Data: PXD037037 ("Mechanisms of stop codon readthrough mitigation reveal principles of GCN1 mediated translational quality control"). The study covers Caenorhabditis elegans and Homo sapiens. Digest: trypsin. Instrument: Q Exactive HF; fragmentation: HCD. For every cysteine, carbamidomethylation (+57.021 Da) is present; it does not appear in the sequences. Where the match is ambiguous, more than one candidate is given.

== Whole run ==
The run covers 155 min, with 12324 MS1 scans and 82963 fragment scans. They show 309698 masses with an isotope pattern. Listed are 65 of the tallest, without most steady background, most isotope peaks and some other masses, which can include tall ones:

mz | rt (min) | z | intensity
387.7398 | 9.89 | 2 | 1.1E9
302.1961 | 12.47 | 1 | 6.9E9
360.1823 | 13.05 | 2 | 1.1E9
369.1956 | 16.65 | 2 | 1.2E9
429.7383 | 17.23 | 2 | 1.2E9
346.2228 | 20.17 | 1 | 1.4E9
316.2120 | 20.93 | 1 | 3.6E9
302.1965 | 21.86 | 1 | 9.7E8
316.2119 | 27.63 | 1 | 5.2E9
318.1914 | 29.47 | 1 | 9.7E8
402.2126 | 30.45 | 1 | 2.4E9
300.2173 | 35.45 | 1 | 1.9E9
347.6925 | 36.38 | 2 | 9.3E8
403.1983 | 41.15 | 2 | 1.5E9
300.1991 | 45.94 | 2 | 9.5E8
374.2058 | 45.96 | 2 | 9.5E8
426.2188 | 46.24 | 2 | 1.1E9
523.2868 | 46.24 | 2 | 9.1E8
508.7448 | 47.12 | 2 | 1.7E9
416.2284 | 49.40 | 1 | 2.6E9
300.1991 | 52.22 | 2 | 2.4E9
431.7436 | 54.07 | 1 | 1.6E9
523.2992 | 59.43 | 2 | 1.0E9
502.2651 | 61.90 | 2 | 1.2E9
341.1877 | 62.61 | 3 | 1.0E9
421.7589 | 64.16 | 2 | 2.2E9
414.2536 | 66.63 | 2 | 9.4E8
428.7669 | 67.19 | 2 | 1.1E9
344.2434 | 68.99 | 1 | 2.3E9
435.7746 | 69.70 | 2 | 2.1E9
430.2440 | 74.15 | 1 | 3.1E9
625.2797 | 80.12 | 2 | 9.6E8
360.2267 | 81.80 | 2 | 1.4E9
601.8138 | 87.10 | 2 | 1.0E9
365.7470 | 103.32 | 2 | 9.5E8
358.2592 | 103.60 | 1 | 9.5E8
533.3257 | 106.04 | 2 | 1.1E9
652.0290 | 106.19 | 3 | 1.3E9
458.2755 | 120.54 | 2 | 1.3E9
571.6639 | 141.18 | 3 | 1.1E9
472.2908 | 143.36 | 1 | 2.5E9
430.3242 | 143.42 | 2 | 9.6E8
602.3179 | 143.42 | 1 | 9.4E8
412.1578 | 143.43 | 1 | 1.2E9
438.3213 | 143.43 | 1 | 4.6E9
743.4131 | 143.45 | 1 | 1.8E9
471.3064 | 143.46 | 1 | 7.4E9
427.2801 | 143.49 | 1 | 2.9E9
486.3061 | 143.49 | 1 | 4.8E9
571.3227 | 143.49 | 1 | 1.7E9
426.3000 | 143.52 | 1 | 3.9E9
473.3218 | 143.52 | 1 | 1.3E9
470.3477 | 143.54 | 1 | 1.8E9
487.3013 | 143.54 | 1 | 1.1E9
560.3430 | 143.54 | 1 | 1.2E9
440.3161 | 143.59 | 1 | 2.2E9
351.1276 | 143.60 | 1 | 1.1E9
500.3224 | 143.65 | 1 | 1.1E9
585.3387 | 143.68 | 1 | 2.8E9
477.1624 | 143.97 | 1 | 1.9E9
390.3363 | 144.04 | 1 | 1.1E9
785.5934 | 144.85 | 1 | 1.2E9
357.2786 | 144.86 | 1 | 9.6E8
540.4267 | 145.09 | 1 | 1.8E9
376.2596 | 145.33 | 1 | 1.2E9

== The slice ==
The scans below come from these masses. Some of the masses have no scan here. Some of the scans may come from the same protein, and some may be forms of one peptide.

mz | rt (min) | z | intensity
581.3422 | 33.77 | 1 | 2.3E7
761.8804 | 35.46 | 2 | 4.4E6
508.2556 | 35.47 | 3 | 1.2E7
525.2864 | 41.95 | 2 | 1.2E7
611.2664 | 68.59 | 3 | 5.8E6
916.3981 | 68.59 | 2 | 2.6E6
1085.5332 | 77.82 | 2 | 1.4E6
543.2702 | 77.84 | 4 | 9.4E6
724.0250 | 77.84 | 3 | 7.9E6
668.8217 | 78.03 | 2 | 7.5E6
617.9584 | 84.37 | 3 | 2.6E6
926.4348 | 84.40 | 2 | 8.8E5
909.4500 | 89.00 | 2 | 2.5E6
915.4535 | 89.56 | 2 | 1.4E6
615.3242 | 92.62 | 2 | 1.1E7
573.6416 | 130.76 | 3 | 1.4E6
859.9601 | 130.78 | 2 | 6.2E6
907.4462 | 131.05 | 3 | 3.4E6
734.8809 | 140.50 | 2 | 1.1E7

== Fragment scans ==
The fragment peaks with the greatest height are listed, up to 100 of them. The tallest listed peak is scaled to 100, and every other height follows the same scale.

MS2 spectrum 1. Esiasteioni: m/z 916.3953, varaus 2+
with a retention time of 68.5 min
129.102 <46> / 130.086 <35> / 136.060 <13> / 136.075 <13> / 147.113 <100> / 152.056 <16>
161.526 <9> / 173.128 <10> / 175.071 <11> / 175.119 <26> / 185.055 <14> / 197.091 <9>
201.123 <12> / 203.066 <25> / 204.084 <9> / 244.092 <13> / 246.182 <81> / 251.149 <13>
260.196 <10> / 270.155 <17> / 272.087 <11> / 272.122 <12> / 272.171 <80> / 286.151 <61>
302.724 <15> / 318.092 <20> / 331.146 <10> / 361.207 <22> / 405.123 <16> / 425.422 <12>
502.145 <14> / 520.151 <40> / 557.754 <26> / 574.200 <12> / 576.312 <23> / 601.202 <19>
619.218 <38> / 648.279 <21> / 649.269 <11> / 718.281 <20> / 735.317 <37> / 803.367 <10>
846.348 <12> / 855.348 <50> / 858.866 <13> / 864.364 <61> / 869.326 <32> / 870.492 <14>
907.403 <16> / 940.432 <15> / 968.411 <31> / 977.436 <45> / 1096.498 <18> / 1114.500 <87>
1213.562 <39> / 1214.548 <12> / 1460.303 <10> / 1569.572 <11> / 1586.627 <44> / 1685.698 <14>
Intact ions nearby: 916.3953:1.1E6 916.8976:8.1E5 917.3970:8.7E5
Explained peaks:
y_1 +K	147.113
y_2 +V	246.182
y_3 +D	361.207
y_6 +GDD	648.279
y_7 +S	735.317
y_8 +E	864.364
y_9 +I	977.436
y_10 +H	1114.500
y_10++	557.754
y_11 +V	1213.562
y_16++	858.866
b_2 +DS	203.066
b_4 +SD	405.123
b_5 +D	520.151
b_6 +V	619.218
b_7 +V	718.281
b_8 +H	855.348
b_15	1586.627
b_16 +V	1685.698
y_1-H2O	129.102
y_1-NH3	130.086
y_8-H2O	846.348
y_10-H2O	1096.498
b_2-H2O	185.055
b_3-H2O	272.087
b_5-H2O	502.145
b_6-H2O	601.202
a_2	175.071
p-H2O++	907.403
internal-HI	251.149
internal-SDD	318.092
Plausible peptides:
#1 DSSDDVVHIESGDDDVK, 0.99

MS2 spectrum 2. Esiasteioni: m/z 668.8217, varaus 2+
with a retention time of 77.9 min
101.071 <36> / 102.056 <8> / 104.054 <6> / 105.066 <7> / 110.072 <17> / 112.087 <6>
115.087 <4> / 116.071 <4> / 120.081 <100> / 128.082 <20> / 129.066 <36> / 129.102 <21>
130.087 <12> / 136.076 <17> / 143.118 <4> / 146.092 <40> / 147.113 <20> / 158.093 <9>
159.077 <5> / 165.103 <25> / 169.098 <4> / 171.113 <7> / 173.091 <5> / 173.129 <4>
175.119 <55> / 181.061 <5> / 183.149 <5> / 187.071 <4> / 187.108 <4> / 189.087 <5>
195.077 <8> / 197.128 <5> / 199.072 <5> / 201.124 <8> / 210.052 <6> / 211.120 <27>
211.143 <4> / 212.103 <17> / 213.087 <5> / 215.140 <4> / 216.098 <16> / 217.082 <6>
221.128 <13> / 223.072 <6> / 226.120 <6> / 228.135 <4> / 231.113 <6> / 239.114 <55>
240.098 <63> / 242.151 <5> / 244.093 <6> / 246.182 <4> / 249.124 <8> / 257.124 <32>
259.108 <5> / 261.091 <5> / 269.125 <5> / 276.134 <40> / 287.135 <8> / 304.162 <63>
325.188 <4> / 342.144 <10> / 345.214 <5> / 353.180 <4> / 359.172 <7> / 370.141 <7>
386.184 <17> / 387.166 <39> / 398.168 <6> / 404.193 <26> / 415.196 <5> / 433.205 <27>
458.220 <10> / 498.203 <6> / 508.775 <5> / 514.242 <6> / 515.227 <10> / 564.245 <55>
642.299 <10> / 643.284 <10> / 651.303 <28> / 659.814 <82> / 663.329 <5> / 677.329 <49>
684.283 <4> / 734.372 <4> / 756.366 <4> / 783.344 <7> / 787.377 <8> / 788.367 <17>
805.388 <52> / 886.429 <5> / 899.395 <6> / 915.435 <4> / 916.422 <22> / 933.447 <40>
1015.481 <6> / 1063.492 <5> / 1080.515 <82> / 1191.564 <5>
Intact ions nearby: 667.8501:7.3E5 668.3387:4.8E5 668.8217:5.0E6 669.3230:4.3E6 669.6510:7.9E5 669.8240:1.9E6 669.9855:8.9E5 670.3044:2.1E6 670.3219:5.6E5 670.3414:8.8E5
Explained peaks:
y_1 +R	175.119
y_2 +E	304.162
y_3 +E	433.205
y_4 +M	564.245
y_5 +I	677.329
y_6 +Q	805.388
y_7 +Q	933.447
y_8 +F	1080.515
b_2 +QQ	257.124
b_3 +F	404.193
y_1-NH3	158.093
y_2-NH3	287.135
y_3-H2O	415.196
y_6-H2O	787.377
y_6-NH3	788.367
y_7-H2O	915.435
y_7-NH3	916.422
y_7-H2O++	458.220
y_8-NH3	1063.492
b_2-H2O	239.114
b_2-NH3	240.098
b_3-H2O	386.184
b_3-NH3	387.166
b_4-H2O	514.242
b_4-NH3	515.227
b_5-H2O	642.299
b_5-NH3	643.284
b_6-NH3	756.366
b_7-H2O	886.429
a_1	101.071
p-H2O++	659.814
internal-QI	242.151
internal-ME	261.091
internal-QF	276.134
immonium E	102.056
immonium M	104.054
immonium R-NH3	112.087
immonium F	120.081
Plausible peptides:
#1 QQFQQIMEER, 0.99

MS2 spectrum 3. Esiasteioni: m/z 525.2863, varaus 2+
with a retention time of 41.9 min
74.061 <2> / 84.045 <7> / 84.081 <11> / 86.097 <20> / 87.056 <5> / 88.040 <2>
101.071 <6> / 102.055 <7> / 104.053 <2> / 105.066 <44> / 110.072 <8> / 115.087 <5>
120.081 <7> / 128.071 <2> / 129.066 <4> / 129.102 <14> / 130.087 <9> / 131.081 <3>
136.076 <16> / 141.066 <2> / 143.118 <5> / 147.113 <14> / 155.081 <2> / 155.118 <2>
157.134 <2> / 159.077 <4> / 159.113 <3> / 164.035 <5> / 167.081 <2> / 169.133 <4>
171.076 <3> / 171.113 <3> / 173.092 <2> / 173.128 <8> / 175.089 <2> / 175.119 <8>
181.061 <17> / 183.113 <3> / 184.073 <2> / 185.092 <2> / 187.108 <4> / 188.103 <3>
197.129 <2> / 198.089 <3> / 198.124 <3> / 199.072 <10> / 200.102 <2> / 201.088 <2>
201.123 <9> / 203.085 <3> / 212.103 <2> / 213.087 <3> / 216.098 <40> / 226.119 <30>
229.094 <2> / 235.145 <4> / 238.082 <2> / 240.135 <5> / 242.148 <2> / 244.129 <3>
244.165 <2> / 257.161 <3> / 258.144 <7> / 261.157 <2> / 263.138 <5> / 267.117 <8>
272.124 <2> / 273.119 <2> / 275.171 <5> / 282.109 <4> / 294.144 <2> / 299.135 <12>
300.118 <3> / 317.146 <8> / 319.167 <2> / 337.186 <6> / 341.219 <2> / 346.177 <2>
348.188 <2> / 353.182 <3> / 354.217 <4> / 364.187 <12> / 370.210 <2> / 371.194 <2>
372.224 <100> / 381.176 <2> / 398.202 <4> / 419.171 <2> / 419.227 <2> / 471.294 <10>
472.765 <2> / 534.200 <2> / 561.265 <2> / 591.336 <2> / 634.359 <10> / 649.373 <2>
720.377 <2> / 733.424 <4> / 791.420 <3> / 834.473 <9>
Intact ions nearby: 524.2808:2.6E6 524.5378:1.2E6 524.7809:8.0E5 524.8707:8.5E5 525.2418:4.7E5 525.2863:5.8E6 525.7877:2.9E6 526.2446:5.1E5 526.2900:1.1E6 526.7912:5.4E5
Explained peaks:
y_1 +K	147.113
y_2 +Q	275.171
y_3 +P	372.224
y_4 +V	471.294
y_5 +Y	634.359
y_6 +V	733.424
y_7 +T	834.473
b_2 +SQ	216.098
b_3 +T	317.146
y_1-H2O	129.102
y_1-NH3	130.087
y_2-H2O	257.161
y_2-NH3	258.144
y_8-H2O++	472.765
b_2-H2O	198.089
b_2-NH3	199.072
b_3-H2O	299.135
b_3-NH3	300.118
b_4-H2O	398.202
b_5-H2O	561.265
a_2	188.103
internal-VP-CO	169.133
internal-TV-CO	173.128
internal-TV-H2O	183.113
internal-VP	197.129
internal-PQ-CO	198.124
internal-TV	201.123
internal-PQ	226.119
internal-VY-CO	235.145
internal-VY	263.138
internal-TVY-H2O	346.177
internal-TVY	364.187
immonium T	74.061
immonium Q-NH3	84.045
immonium K-NH3	84.081
immonium Q	101.071
immonium Y	136.076
Plausible peptides:
#1 SQTVYVPQK, 0.99

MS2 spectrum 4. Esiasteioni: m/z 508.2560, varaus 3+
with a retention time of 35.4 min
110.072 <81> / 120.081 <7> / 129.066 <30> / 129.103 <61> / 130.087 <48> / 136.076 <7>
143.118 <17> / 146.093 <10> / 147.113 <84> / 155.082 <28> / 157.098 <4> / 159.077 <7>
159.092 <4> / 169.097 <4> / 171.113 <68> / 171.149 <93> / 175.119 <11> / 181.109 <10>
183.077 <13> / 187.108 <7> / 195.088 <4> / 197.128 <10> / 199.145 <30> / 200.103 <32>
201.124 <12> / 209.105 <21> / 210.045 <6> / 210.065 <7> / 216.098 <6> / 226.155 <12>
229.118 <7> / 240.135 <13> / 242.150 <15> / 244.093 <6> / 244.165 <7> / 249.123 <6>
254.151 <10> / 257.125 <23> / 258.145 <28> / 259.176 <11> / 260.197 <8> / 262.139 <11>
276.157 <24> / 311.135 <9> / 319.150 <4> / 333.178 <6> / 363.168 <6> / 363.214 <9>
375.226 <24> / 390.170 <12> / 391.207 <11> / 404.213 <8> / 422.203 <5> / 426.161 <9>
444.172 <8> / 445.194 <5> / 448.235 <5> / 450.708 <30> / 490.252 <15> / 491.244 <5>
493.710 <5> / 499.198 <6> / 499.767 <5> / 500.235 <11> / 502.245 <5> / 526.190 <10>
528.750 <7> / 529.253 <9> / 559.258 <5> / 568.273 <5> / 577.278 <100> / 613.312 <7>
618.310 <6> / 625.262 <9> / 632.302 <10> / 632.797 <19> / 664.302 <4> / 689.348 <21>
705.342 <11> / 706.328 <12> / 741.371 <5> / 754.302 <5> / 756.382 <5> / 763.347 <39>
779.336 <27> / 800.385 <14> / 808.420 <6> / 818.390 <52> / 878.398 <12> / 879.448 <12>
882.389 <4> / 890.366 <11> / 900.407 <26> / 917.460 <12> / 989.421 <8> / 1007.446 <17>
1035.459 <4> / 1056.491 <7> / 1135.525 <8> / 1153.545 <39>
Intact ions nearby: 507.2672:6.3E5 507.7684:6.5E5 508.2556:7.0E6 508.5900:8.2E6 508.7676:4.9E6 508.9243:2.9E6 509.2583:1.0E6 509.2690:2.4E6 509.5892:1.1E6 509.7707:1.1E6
Explained peaks:
y_1 +K	147.113
y_2 +E	276.157
y_3 +V	375.226
y_4 +D	490.252
y_6 +SE	706.328
y_7 +G	763.347
y_8 +H	900.407
y_8++	450.708
y_9++ +V	500.235
y_10 +G	1056.491
y_10++	528.750
y_11 +P	1153.545
y_11++	577.278
y_14++ +GAQ	705.342
b_2 +LG	171.113
b_3 +A	242.150
y_1-H2O	129.103
y_1-NH3	130.087
y_2-H2O	258.145
y_8-H2O	882.389
y_11-H2O	1135.525
y_11-H2O++	568.273
y_12-H2O++	632.302
y_12-NH3++	632.797
a_2	143.118
p-H2O+++	502.245
internal-GA	129.066
internal-PG	155.082
internal-GV	157.098
internal-HG	195.088
internal-AQ	200.103
internal-VE-CO	201.124
internal-VE	229.118
internal-PGV	254.151
internal-GAQ	257.125
internal-PGVH	391.207
immonium H	110.072
y_10++ iso1	529.253
Plausible peptides:
#1 LGAQPGVHGSEDVEK, 0.99
Probably mixed in: VVEAQDIDK, 2+, precursor 508.77. Ions: b_2 199.145, y_2 262.139, y_5 618.310, y_6 689.348, y_7 818.390, y_8 917.460

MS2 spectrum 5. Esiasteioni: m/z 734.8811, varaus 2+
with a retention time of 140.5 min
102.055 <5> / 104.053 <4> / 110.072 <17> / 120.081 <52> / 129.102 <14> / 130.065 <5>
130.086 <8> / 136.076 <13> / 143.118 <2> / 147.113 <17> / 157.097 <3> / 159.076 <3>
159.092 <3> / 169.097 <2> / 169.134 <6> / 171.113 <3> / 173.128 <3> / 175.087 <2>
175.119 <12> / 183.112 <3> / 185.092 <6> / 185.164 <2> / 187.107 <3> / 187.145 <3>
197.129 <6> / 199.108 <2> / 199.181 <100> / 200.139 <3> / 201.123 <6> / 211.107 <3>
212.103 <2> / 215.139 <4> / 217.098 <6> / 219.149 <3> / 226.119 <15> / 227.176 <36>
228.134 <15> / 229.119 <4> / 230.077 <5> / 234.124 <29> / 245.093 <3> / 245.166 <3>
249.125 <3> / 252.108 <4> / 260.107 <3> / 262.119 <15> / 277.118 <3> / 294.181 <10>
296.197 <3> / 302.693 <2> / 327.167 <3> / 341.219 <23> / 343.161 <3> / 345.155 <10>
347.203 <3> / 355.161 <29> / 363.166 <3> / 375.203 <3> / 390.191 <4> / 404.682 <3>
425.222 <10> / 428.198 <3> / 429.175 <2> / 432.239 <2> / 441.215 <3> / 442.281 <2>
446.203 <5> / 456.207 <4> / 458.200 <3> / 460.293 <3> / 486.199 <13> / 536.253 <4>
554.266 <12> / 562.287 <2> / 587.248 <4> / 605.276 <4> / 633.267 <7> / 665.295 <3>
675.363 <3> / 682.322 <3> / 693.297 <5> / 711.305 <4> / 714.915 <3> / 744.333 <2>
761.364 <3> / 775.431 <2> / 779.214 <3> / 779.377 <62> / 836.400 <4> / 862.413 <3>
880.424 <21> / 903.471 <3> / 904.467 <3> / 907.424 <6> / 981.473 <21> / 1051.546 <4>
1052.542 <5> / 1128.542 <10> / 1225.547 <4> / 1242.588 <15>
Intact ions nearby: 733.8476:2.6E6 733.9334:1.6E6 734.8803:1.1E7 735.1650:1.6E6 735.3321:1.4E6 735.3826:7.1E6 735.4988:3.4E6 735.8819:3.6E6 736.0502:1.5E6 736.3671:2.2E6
Explained peaks:
y_1 +K	147.113
y_2 +F	294.181
y_3 +M	425.222
y_4 +E	554.266
y_5 +Q	682.322
y_6 +P	779.377
y_6++	390.191
y_7 +T	880.424
y_8 +T	981.473
y_9 +F	1128.542
y_10 +N	1242.588
b_2 +LI	227.176
b_3 +N	341.219
y_1-H2O	129.102
y_1-NH3	130.086
y_4-H2O	536.253
y_5-NH3	665.295
y_6-H2O	761.364
y_7-H2O	862.413
y_10-NH3	1225.547
a_2	199.181
internal-TP-CO	171.113
internal-TP	199.108
internal-IN-CO	200.139
internal-PQ	226.119
internal-IN	228.134
internal-NF-CO	234.124
internal-FT	249.125
internal-NF	262.119
internal-TPQ	327.167
internal-NFT-H2O	345.155
internal-PQE	355.161
internal-NFT	363.166
internal-INF	375.203
internal-TPQE	456.207
internal-PQEM	486.199
internal-PQEMF	633.267
immonium E	102.055
immonium M	104.053
immonium F	120.081
Plausible peptides:
#1 LINFTTPQEMFK, 0.99

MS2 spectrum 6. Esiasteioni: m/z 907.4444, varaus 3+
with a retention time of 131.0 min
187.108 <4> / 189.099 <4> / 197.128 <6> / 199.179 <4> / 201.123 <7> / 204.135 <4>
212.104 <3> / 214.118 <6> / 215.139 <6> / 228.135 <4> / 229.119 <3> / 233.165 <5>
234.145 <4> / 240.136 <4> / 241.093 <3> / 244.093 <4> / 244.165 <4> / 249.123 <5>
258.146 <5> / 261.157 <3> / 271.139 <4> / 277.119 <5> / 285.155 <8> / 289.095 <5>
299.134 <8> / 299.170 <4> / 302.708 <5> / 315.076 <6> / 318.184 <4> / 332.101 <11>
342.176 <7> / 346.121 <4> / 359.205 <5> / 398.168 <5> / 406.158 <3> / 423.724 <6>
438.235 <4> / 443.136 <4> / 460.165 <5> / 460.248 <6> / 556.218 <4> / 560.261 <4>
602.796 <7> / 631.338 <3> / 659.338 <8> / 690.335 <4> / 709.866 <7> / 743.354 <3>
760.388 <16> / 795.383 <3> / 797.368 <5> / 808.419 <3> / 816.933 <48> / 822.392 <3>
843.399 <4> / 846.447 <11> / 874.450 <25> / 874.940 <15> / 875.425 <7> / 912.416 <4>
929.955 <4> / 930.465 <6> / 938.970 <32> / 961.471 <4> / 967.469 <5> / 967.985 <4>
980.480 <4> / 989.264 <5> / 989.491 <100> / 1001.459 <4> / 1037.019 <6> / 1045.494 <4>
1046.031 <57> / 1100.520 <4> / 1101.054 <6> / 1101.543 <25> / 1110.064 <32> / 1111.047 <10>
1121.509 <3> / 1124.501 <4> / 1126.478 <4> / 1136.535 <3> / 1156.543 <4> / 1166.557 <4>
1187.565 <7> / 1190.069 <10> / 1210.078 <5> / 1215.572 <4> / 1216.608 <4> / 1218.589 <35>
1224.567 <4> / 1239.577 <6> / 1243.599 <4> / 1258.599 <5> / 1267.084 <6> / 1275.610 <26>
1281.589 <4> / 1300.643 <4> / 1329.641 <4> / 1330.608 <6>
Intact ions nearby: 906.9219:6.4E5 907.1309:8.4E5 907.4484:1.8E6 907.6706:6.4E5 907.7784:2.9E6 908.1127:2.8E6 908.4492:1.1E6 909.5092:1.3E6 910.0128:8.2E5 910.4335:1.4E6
Explained peaks:
y_4	460.248
y_6 +TE	690.335
y_7 +R	846.447
y_7++	423.724
y_8 +D	961.471
y_11++ +SVG	602.796
y_12++ +L	659.338
y_13++ +T	709.866
y_14++ +T	760.388
y_15++ +L	816.933
y_16++ +D	874.450
y_17++ +E	938.970
y_18++ +T	989.491
y_19++ +L	1046.031
y_20++ +Q	1110.064
y_21++ +C	1190.069
y_22++ +G	1218.589
y_23++ +N	1275.610
b_3 +AVN	285.155
b_4 +G	342.176
b_7 +CQL	743.354
y_9-NH3	1001.459
y_10-NH3	1100.520
y_11-NH3	1187.565
y_12-NH3	1300.643
y_15-NH3++	808.419
y_17-H2O++	929.955
y_17-NH3++	930.465
y_18-H2O++	980.480
y_19-H2O++	1037.019
y_20-H2O++	1101.054
y_20-NH3++	1101.543
y_22-NH3++	1210.078
y_23-NH3++	1267.084
internal-SV	187.108
internal-LT-H2O	197.128
internal-LS	201.123
internal-VN	214.118
internal-LT	215.139
internal-DL	229.119
internal-VNG	271.139
internal-CQ	289.095
internal-NGC	332.101
Plausible peptides:
#1 AVNGCQLTEDLTTLSVGDRTEVGER, 0.99

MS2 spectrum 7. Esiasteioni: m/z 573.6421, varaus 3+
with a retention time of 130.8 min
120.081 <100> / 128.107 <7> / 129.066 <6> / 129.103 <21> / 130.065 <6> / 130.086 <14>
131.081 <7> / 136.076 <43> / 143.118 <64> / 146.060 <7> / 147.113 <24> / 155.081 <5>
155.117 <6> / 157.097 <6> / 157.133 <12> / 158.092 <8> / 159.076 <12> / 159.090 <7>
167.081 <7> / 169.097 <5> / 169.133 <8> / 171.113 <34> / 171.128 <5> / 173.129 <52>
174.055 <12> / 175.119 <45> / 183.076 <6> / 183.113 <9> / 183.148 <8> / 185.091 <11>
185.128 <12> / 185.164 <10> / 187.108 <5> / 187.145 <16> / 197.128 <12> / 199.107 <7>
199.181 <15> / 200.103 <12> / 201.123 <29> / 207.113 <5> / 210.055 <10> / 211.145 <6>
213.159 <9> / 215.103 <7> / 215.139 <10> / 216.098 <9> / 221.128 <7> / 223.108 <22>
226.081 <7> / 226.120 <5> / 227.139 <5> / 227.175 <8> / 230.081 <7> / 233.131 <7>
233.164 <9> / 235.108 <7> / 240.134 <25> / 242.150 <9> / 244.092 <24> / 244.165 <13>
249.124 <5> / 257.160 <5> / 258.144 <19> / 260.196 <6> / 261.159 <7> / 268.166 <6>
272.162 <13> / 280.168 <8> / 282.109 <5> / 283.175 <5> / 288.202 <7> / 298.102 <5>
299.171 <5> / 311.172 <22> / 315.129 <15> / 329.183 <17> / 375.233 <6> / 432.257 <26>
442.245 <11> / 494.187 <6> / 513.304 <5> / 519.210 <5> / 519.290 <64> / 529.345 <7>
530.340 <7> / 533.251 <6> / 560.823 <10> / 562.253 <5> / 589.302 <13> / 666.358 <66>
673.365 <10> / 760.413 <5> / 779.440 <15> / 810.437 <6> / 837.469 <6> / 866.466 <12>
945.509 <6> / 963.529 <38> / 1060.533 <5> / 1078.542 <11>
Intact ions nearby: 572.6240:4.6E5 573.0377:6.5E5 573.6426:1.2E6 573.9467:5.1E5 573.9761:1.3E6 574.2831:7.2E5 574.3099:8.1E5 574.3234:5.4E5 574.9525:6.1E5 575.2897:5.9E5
Explained peaks:
y_1 +R	175.119
y_3 +TV	375.233
y_4 +G	432.257
y_5 +S	519.290
y_6 +F	666.358
y_7 +L	779.440
y_8 +S	866.466
y_9 +P	963.529
b_2 +GI	171.113
b_3 +S	258.144
b_4 +A	329.183
b_6 +IA	513.304
y_1-NH3	158.092
y_2-NH3	257.160
y_9-H2O	945.509
y_10-H2O	1060.533
b_3-H2O	240.134
b_4-H2O	311.172
a_2	143.118
internal-SA-CO	131.081
internal-PS-CO	157.097
internal-AI-CO	157.133
internal-SA	159.076
internal-PS-H2O	167.081
internal-IS-CO	173.129
internal-IS-H2O	183.113
internal-PS	185.091
internal-AI	185.128
internal-AQ	200.103
internal-IS	201.123
internal-FS-CO	207.113
internal-QD-CO	216.098
internal-LF-CO	233.164
internal-FS	235.108
internal-QD	244.092
internal-LF	261.159
internal-ISA	272.162
internal-AQD	315.129
internal-PSLFSG	589.302
immonium F	120.081
Plausible peptides:
#1 GISAIAQDPSLFSGTVR, 0.99

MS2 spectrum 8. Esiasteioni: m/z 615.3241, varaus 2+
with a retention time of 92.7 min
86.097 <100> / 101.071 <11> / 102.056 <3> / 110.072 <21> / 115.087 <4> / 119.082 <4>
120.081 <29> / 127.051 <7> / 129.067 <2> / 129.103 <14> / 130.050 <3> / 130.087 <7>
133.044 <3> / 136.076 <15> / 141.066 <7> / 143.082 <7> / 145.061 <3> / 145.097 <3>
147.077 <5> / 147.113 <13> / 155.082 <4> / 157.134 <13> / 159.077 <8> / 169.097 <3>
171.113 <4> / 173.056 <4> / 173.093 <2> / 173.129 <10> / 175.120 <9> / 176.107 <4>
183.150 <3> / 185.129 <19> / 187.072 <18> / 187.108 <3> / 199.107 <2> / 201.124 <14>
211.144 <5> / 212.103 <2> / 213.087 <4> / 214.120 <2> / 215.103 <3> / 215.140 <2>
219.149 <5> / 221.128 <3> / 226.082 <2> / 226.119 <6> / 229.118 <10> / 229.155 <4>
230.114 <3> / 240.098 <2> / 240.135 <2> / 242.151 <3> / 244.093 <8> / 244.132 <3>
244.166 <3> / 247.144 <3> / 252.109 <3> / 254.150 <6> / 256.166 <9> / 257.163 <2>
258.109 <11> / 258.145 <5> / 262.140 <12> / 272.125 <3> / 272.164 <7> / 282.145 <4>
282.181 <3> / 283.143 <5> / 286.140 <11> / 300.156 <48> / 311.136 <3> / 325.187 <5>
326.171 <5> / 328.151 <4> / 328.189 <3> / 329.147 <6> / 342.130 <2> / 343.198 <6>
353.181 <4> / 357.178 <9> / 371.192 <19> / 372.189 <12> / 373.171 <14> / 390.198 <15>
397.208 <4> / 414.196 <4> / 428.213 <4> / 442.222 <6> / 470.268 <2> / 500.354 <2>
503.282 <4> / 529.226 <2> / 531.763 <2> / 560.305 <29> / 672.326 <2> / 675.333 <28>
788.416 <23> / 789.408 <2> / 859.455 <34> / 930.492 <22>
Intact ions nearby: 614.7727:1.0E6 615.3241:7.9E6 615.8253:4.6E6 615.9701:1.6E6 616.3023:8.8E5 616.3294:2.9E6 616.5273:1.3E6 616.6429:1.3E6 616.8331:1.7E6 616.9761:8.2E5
Explained peaks: none
Plausible peptides: unknown

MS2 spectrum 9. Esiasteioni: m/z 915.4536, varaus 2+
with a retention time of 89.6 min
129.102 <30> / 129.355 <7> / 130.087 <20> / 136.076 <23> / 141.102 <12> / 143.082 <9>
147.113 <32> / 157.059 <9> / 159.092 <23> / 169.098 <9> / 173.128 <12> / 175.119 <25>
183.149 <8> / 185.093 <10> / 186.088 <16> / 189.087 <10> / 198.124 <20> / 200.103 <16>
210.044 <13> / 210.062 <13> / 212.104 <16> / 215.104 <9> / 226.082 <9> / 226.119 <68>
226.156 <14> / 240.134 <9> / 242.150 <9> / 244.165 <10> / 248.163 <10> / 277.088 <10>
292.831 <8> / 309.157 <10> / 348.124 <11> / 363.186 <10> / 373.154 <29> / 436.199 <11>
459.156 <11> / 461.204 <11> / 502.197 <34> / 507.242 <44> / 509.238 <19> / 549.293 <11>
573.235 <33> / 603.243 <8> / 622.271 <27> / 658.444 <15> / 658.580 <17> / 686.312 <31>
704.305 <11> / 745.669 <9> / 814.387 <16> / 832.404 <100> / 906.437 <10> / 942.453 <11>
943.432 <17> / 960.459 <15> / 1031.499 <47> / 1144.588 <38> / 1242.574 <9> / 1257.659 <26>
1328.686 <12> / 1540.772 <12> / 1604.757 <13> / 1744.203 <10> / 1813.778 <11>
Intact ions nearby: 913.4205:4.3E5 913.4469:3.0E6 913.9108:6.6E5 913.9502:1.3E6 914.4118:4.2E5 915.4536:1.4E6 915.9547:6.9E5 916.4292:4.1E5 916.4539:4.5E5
Explained peaks:
y_1 +K	147.113
y_3 +SE	363.186
y_5 +GS	507.242
y_6 +D	622.271
y_8 +PI	832.404
y_9 +Q	960.459
y_10 +A	1031.499
y_11 +L	1144.588
y_12 +L	1257.659
y_13 +A	1328.686
y_15 +M[Oxidation]E	1604.757
b_2 +PQ	226.119
b_3 +M[Oxidation]	373.154
b_4 +E	502.197
b_5 +A	573.235
b_6 +L	686.312
y_1-H2O	129.102
y_1-NH3	130.087
y_8-H2O	814.387
y_9-H2O	942.453
y_9-NH3	943.432
b_3-CH4SO	309.157
b_5-CH4SO	509.238
a_2	198.124
p-H2O++	906.437
internal-AQ	200.103
internal-M[Oxidation]E	277.088
internal-M[Oxidation]EA	348.124
internal-M[Oxidation]EAL	461.204
Plausible peptides:
#1 PQM[Oxidation]EALLAQPIDGSSEK, 0.99

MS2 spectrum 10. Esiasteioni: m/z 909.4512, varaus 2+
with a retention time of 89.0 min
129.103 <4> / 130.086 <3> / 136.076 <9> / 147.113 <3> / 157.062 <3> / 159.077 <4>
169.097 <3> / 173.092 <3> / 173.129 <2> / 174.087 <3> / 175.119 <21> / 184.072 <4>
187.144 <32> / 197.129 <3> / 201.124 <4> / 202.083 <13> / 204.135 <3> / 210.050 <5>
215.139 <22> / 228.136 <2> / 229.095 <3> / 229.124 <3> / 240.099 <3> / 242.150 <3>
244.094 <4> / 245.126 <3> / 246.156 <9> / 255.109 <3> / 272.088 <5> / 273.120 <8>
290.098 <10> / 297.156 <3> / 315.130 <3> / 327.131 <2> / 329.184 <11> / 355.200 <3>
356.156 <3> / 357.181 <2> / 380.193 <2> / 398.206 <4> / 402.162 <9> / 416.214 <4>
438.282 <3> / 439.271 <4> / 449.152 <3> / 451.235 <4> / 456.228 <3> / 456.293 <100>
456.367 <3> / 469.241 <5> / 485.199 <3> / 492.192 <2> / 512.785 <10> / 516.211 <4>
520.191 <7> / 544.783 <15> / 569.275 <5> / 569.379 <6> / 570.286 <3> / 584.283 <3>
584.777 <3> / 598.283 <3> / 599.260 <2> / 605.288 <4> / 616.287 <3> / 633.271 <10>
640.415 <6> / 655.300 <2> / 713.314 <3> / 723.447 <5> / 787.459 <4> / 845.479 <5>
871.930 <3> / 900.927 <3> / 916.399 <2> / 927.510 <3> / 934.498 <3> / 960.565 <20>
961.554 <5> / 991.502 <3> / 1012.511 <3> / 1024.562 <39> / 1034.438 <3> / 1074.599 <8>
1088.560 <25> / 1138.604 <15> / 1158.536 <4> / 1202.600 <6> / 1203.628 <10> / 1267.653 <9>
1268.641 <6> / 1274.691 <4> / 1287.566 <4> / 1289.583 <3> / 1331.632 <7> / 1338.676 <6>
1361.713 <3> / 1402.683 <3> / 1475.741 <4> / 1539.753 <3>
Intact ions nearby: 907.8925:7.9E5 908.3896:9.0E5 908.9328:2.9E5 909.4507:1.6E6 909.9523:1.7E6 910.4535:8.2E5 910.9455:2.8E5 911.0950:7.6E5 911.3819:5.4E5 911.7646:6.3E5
Explained peaks:
y_1 +R	175.119
y_2 +A	246.156
y_4 +PL	456.293
y_5 +I	569.379
y_6 +A	640.415
y_7 +M[Oxidation]	787.459
y_9 +GM[Oxidation]	991.502
y_10 +P	1088.560
y_10++	544.783
y_11 +N	1202.600
y_12 +E	1331.632
y_13 +A	1402.683
b_2 +TI	215.139
b_3 +N	329.184
b_4 +S	416.214
b_6 +AE	616.287
y_4-H2O	438.282
y_4-NH3	439.271
y_7-CH4SO	723.447
y_9-CH4SO	927.510
y_10-CH4SO	1024.562
y_10-CH4SO++	512.785
y_11-CH4SO	1138.604
y_12-CH4SO	1267.653
y_13-CH4SO	1338.676
y_15-CH4SO	1539.753
b_2-H2O	197.129
b_4-H2O	398.206
b_5-H2O	469.241
b_6-H2O	598.283
b_6-NH3	599.260
b_7-NH3	713.314
a_2	187.144
p-NH3++	900.927
internal-SA	159.077
internal-NS-CO	174.087
internal-NS-H2O	184.072
internal-NS	202.083
internal-IN	228.136
internal-EN	244.094
internal-NSA-H2O	255.109
internal-NSA	273.120
internal-AEN	315.130
internal-NSAE	402.162
internal-PGM[Oxidation]M[Oxidation]	449.152
internal-PGM[Oxidation]M[Oxidation]A	520.191
internal-PGM[Oxidation]M[Oxidation]AI	633.271
Plausible peptides:
#1 TINSAENPGM[Oxidation]M[Oxidation]AIPLAR, 0.99

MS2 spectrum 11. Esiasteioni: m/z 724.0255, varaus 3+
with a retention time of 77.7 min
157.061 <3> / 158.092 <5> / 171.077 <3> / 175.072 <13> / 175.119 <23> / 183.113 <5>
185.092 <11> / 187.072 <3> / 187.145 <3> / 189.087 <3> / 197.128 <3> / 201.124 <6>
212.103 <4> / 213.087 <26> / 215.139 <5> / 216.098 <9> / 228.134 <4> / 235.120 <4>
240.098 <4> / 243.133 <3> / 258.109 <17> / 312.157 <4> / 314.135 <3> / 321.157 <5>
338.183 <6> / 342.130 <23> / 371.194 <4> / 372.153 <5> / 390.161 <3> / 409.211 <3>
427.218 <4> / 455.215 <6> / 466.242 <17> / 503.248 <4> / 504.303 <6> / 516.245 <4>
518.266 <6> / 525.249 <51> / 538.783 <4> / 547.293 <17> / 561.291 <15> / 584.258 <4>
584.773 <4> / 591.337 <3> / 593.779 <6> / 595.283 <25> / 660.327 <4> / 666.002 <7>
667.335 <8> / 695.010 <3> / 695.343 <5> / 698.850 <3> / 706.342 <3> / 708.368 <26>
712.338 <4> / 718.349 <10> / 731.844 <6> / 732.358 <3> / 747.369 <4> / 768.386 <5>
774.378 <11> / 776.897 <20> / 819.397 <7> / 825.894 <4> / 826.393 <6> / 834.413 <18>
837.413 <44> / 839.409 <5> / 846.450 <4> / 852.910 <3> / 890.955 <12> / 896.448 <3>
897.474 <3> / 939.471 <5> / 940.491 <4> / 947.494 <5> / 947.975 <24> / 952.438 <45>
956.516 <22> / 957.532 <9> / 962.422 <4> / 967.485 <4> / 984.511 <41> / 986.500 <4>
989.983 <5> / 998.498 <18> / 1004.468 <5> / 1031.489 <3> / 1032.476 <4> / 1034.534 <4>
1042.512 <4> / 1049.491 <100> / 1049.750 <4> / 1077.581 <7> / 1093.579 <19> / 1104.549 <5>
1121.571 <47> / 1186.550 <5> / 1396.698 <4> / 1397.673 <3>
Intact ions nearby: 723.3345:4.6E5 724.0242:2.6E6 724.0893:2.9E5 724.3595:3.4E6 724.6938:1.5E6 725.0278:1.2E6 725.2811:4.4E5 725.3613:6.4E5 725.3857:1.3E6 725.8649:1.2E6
Explained peaks:
y_1 +R	175.119
y_2 +Y	338.183
y_3 +Q	466.242
y_4 +E	595.283
y_5 +I	708.368
y_6 +E	837.413
y_7 +D	952.438
y_8 +P	1049.491
y_8++	525.249
y_9 +H	1186.550
y_9++	593.779
y_11 +PL	1396.698
y_11++	698.850
y_12++ +R	776.897
y_13++ +D	834.413
y_14++ +L	890.955
y_15++ +N	947.975
y_16++ +T	998.498
y_16+++	666.002
y_17+++ +S	695.010
b_2 +SS	175.072
b_4 +TN	390.161
b_5 +L	503.248
b_7 +DR	774.378
b_9 +PL	984.511
b_10 +H	1121.571
b_10++	561.291
b_12++ +PD	667.335
b_13++ +E	731.844
b_15++ +IE	852.910
y_1-NH3	158.092
y_2-NH3	321.157
y_6-H2O	819.397
y_8-H2O	1031.489
y_8-H2O++	516.245
y_9-H2O++	584.773
y_12-NH3++	768.386
y_13-NH3++	825.894
y_16-NH3++	989.983
b_2-H2O	157.061
b_3-H2O	258.109
b_4-H2O	372.153
b_9-NH3	967.485
b_10-NH3	1104.549
a_9	956.516
a_10	1093.579
p-NH3+++	718.349
internal-ST-H2O	171.077
internal-PD-CO	185.092
internal-ST	189.087
internal-PD	213.087
internal-EI-CO	215.139
internal-TN	216.098
internal-NL	228.134
internal-HP	235.120
internal-EI	243.133
internal-PDE	342.130
internal-IEQ	371.194
internal-PDEI	455.215
internal-RPLH	504.303
internal-PDEIE	584.258
y_17+++ iso1	695.343
y_13-NH3++ iso1	826.393
Plausible peptides:
#1 SSTNLDRPLHPDEIEQYR, 0.99

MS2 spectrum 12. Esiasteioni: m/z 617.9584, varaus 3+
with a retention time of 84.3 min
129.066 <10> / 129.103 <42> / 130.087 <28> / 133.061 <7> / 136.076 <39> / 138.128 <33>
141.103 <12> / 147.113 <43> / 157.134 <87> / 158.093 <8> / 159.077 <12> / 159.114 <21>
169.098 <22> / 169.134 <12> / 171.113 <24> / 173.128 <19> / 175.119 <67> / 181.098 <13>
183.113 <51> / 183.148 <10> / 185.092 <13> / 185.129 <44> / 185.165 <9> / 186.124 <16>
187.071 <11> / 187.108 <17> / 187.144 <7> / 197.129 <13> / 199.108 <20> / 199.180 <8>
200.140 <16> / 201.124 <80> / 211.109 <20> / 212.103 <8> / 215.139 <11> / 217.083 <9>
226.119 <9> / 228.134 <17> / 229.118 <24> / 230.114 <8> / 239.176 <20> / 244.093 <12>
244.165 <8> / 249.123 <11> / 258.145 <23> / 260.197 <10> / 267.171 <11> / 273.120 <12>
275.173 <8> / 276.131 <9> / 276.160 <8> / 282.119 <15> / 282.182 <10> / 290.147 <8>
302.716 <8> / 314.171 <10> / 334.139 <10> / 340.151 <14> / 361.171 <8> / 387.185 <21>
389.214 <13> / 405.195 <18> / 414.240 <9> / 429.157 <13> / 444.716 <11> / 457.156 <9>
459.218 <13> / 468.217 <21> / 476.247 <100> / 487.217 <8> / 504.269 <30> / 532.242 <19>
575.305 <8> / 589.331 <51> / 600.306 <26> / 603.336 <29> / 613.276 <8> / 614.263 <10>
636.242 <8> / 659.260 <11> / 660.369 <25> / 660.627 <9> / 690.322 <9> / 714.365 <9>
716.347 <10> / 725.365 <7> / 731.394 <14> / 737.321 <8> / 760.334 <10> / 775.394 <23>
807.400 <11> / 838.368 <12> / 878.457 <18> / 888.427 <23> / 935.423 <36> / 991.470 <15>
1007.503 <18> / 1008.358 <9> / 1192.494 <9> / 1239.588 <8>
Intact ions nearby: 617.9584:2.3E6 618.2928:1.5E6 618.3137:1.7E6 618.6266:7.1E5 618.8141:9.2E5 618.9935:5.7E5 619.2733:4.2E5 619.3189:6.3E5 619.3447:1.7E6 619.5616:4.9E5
Explained peaks:
y_1 +R	175.119
y_2 +D	290.147
y_3 +V	389.214
y_4 +S	476.247
y_5 +L	589.331
y_6 +A	660.369
y_7 +D	775.394
y_9 +TD	991.470
y_11 +FT	1239.588
b_2 +AI	185.129
b_6	613.276
b_11	1192.494
y_1-NH3	158.093
y_2-NH3	273.120
y_4-NH3	459.218
y_4-NH3++	230.114
a_2	157.134
a_3	244.165
internal-ISG	258.145
internal-SGH	282.119
internal-DALS	387.185
internal-SGHM[Oxidation]	429.157
Plausible peptides:
#1 AISGHM[Oxidation]FTTDDALSVDR, 0.99
Probably mixed in: EVEFQVVEEK, 2+, precursor 618.31. Ions: y_1 147.113, b_2 229.118, y_4 504.269, y_5 603.336, y_6 731.394, y_7 878.457, y_8 1007.503

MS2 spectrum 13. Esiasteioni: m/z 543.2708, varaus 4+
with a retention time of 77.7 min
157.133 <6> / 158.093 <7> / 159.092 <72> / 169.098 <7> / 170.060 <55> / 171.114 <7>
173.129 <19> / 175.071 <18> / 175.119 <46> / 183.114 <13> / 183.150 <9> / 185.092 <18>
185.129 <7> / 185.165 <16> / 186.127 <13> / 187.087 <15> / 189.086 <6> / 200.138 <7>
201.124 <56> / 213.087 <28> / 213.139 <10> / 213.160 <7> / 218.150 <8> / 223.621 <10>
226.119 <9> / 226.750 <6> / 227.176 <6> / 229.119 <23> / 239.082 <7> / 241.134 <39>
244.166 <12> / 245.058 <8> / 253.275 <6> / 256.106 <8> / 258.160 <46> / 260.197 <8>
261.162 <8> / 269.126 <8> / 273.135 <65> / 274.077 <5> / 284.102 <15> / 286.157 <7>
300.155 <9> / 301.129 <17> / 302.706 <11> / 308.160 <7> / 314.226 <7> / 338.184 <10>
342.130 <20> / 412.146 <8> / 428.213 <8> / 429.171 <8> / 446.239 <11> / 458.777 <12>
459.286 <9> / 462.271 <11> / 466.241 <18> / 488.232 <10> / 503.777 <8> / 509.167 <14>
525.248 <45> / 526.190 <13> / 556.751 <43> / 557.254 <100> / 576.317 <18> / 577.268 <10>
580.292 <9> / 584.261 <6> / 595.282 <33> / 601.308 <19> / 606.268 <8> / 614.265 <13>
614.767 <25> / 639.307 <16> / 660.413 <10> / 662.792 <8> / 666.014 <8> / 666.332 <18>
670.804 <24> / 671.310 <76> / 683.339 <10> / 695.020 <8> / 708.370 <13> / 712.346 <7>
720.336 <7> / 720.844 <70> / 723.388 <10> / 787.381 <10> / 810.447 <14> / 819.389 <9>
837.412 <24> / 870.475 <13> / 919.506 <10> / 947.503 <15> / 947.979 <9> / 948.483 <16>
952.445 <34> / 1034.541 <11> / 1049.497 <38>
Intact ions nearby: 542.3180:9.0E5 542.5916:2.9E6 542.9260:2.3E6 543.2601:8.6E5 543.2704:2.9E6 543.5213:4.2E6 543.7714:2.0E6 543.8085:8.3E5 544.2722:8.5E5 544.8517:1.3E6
The same neutral mass as scan 11, in a different charge state and at about the same time. The peaks in common include scan 11's y_5, y_6, y_7, y_8, y_8++, y_15++, y_16+++ and y_17+++.
Explained peaks:
y_1 +R	175.119
y_2 +Y	338.184
y_3 +Q	466.241
y_4 +E	595.282
y_5 +I	708.370
y_6 +E	837.412
y_7 +D	952.445
y_8 +P	1049.497
y_8++	525.248
y_15++	947.979
y_16+++ +T	666.014
y_17+++ +S	695.020
b_2 +SS	175.071
b_13+++	488.232
y_1-NH3	158.093
y_4-H2O	577.268
y_6-H2O	819.389
b_11-NH3++	601.308
internal-PDE	342.130
internal-PDEIE	584.261
y_15++ iso1	948.483
Plausible peptides:
#1 SSTNLDRPLHPDEIEQYR, 0.99

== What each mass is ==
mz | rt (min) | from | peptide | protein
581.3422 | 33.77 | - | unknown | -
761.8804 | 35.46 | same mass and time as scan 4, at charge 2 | LGAQPGVHGSEDVEK | C51G7.4
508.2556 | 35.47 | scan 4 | LGAQPGVHGSEDVEK | C51G7.4
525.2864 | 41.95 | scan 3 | SQTVYVPQK | mrp-5
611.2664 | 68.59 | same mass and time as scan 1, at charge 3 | DSSDDVVHIESGDDDVK | mrp-5
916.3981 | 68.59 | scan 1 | DSSDDVVHIESGDDDVK | mrp-5
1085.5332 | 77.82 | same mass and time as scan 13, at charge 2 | SSTNLDRPLHPDEIEQYR | C51G7.4
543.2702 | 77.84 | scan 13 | SSTNLDRPLHPDEIEQYR | C51G7.4
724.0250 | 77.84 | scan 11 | SSTNLDRPLHPDEIEQYR | C51G7.4
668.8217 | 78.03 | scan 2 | QQFQQIMEER | C51G7.4
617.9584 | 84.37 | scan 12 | AISGHM[Oxidation]FTTDDALSVDR | mrp-5
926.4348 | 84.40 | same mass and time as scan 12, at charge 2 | AISGHM[Oxidation]FTTDDALSVDR | mrp-5
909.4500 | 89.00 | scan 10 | TINSAENPGM[Oxidation]M[Oxidation]AIPLAR | C51G7.4
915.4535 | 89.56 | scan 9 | PQM[Oxidation]EALLAQPIDGSSEK | C51G7.4
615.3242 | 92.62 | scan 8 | unknown | -
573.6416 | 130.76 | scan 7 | GISAIAQDPSLFSGTVR | mrp-5
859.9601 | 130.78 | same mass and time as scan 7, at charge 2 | GISAIAQDPSLFSGTVR | mrp-5
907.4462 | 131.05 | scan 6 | AVNGCQLTEDLTTLSVGDRTEVGER | mrp-5
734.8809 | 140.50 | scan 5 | LINFTTPQEMFK | mrp-5

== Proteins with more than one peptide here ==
- Scans 1, 3, 5, 6, 7 and 12: 6 peptides of Multidrug resistance-associated protein 5 (mrp-5, G5EE72). These scans cover residues 530-555, 581-605, 1193-1209, 1329-1340 and 1392-1408 of its 1427 residues.
- Scans 2, 4, 9, 10, 11 and 13: 5 peptides of Uncharacterized protein C51G7.4 (C51G7.4, Q9N5W1). These scans cover residues 31-45, 122-155, 181-198 and 204-213 of its 579 residues.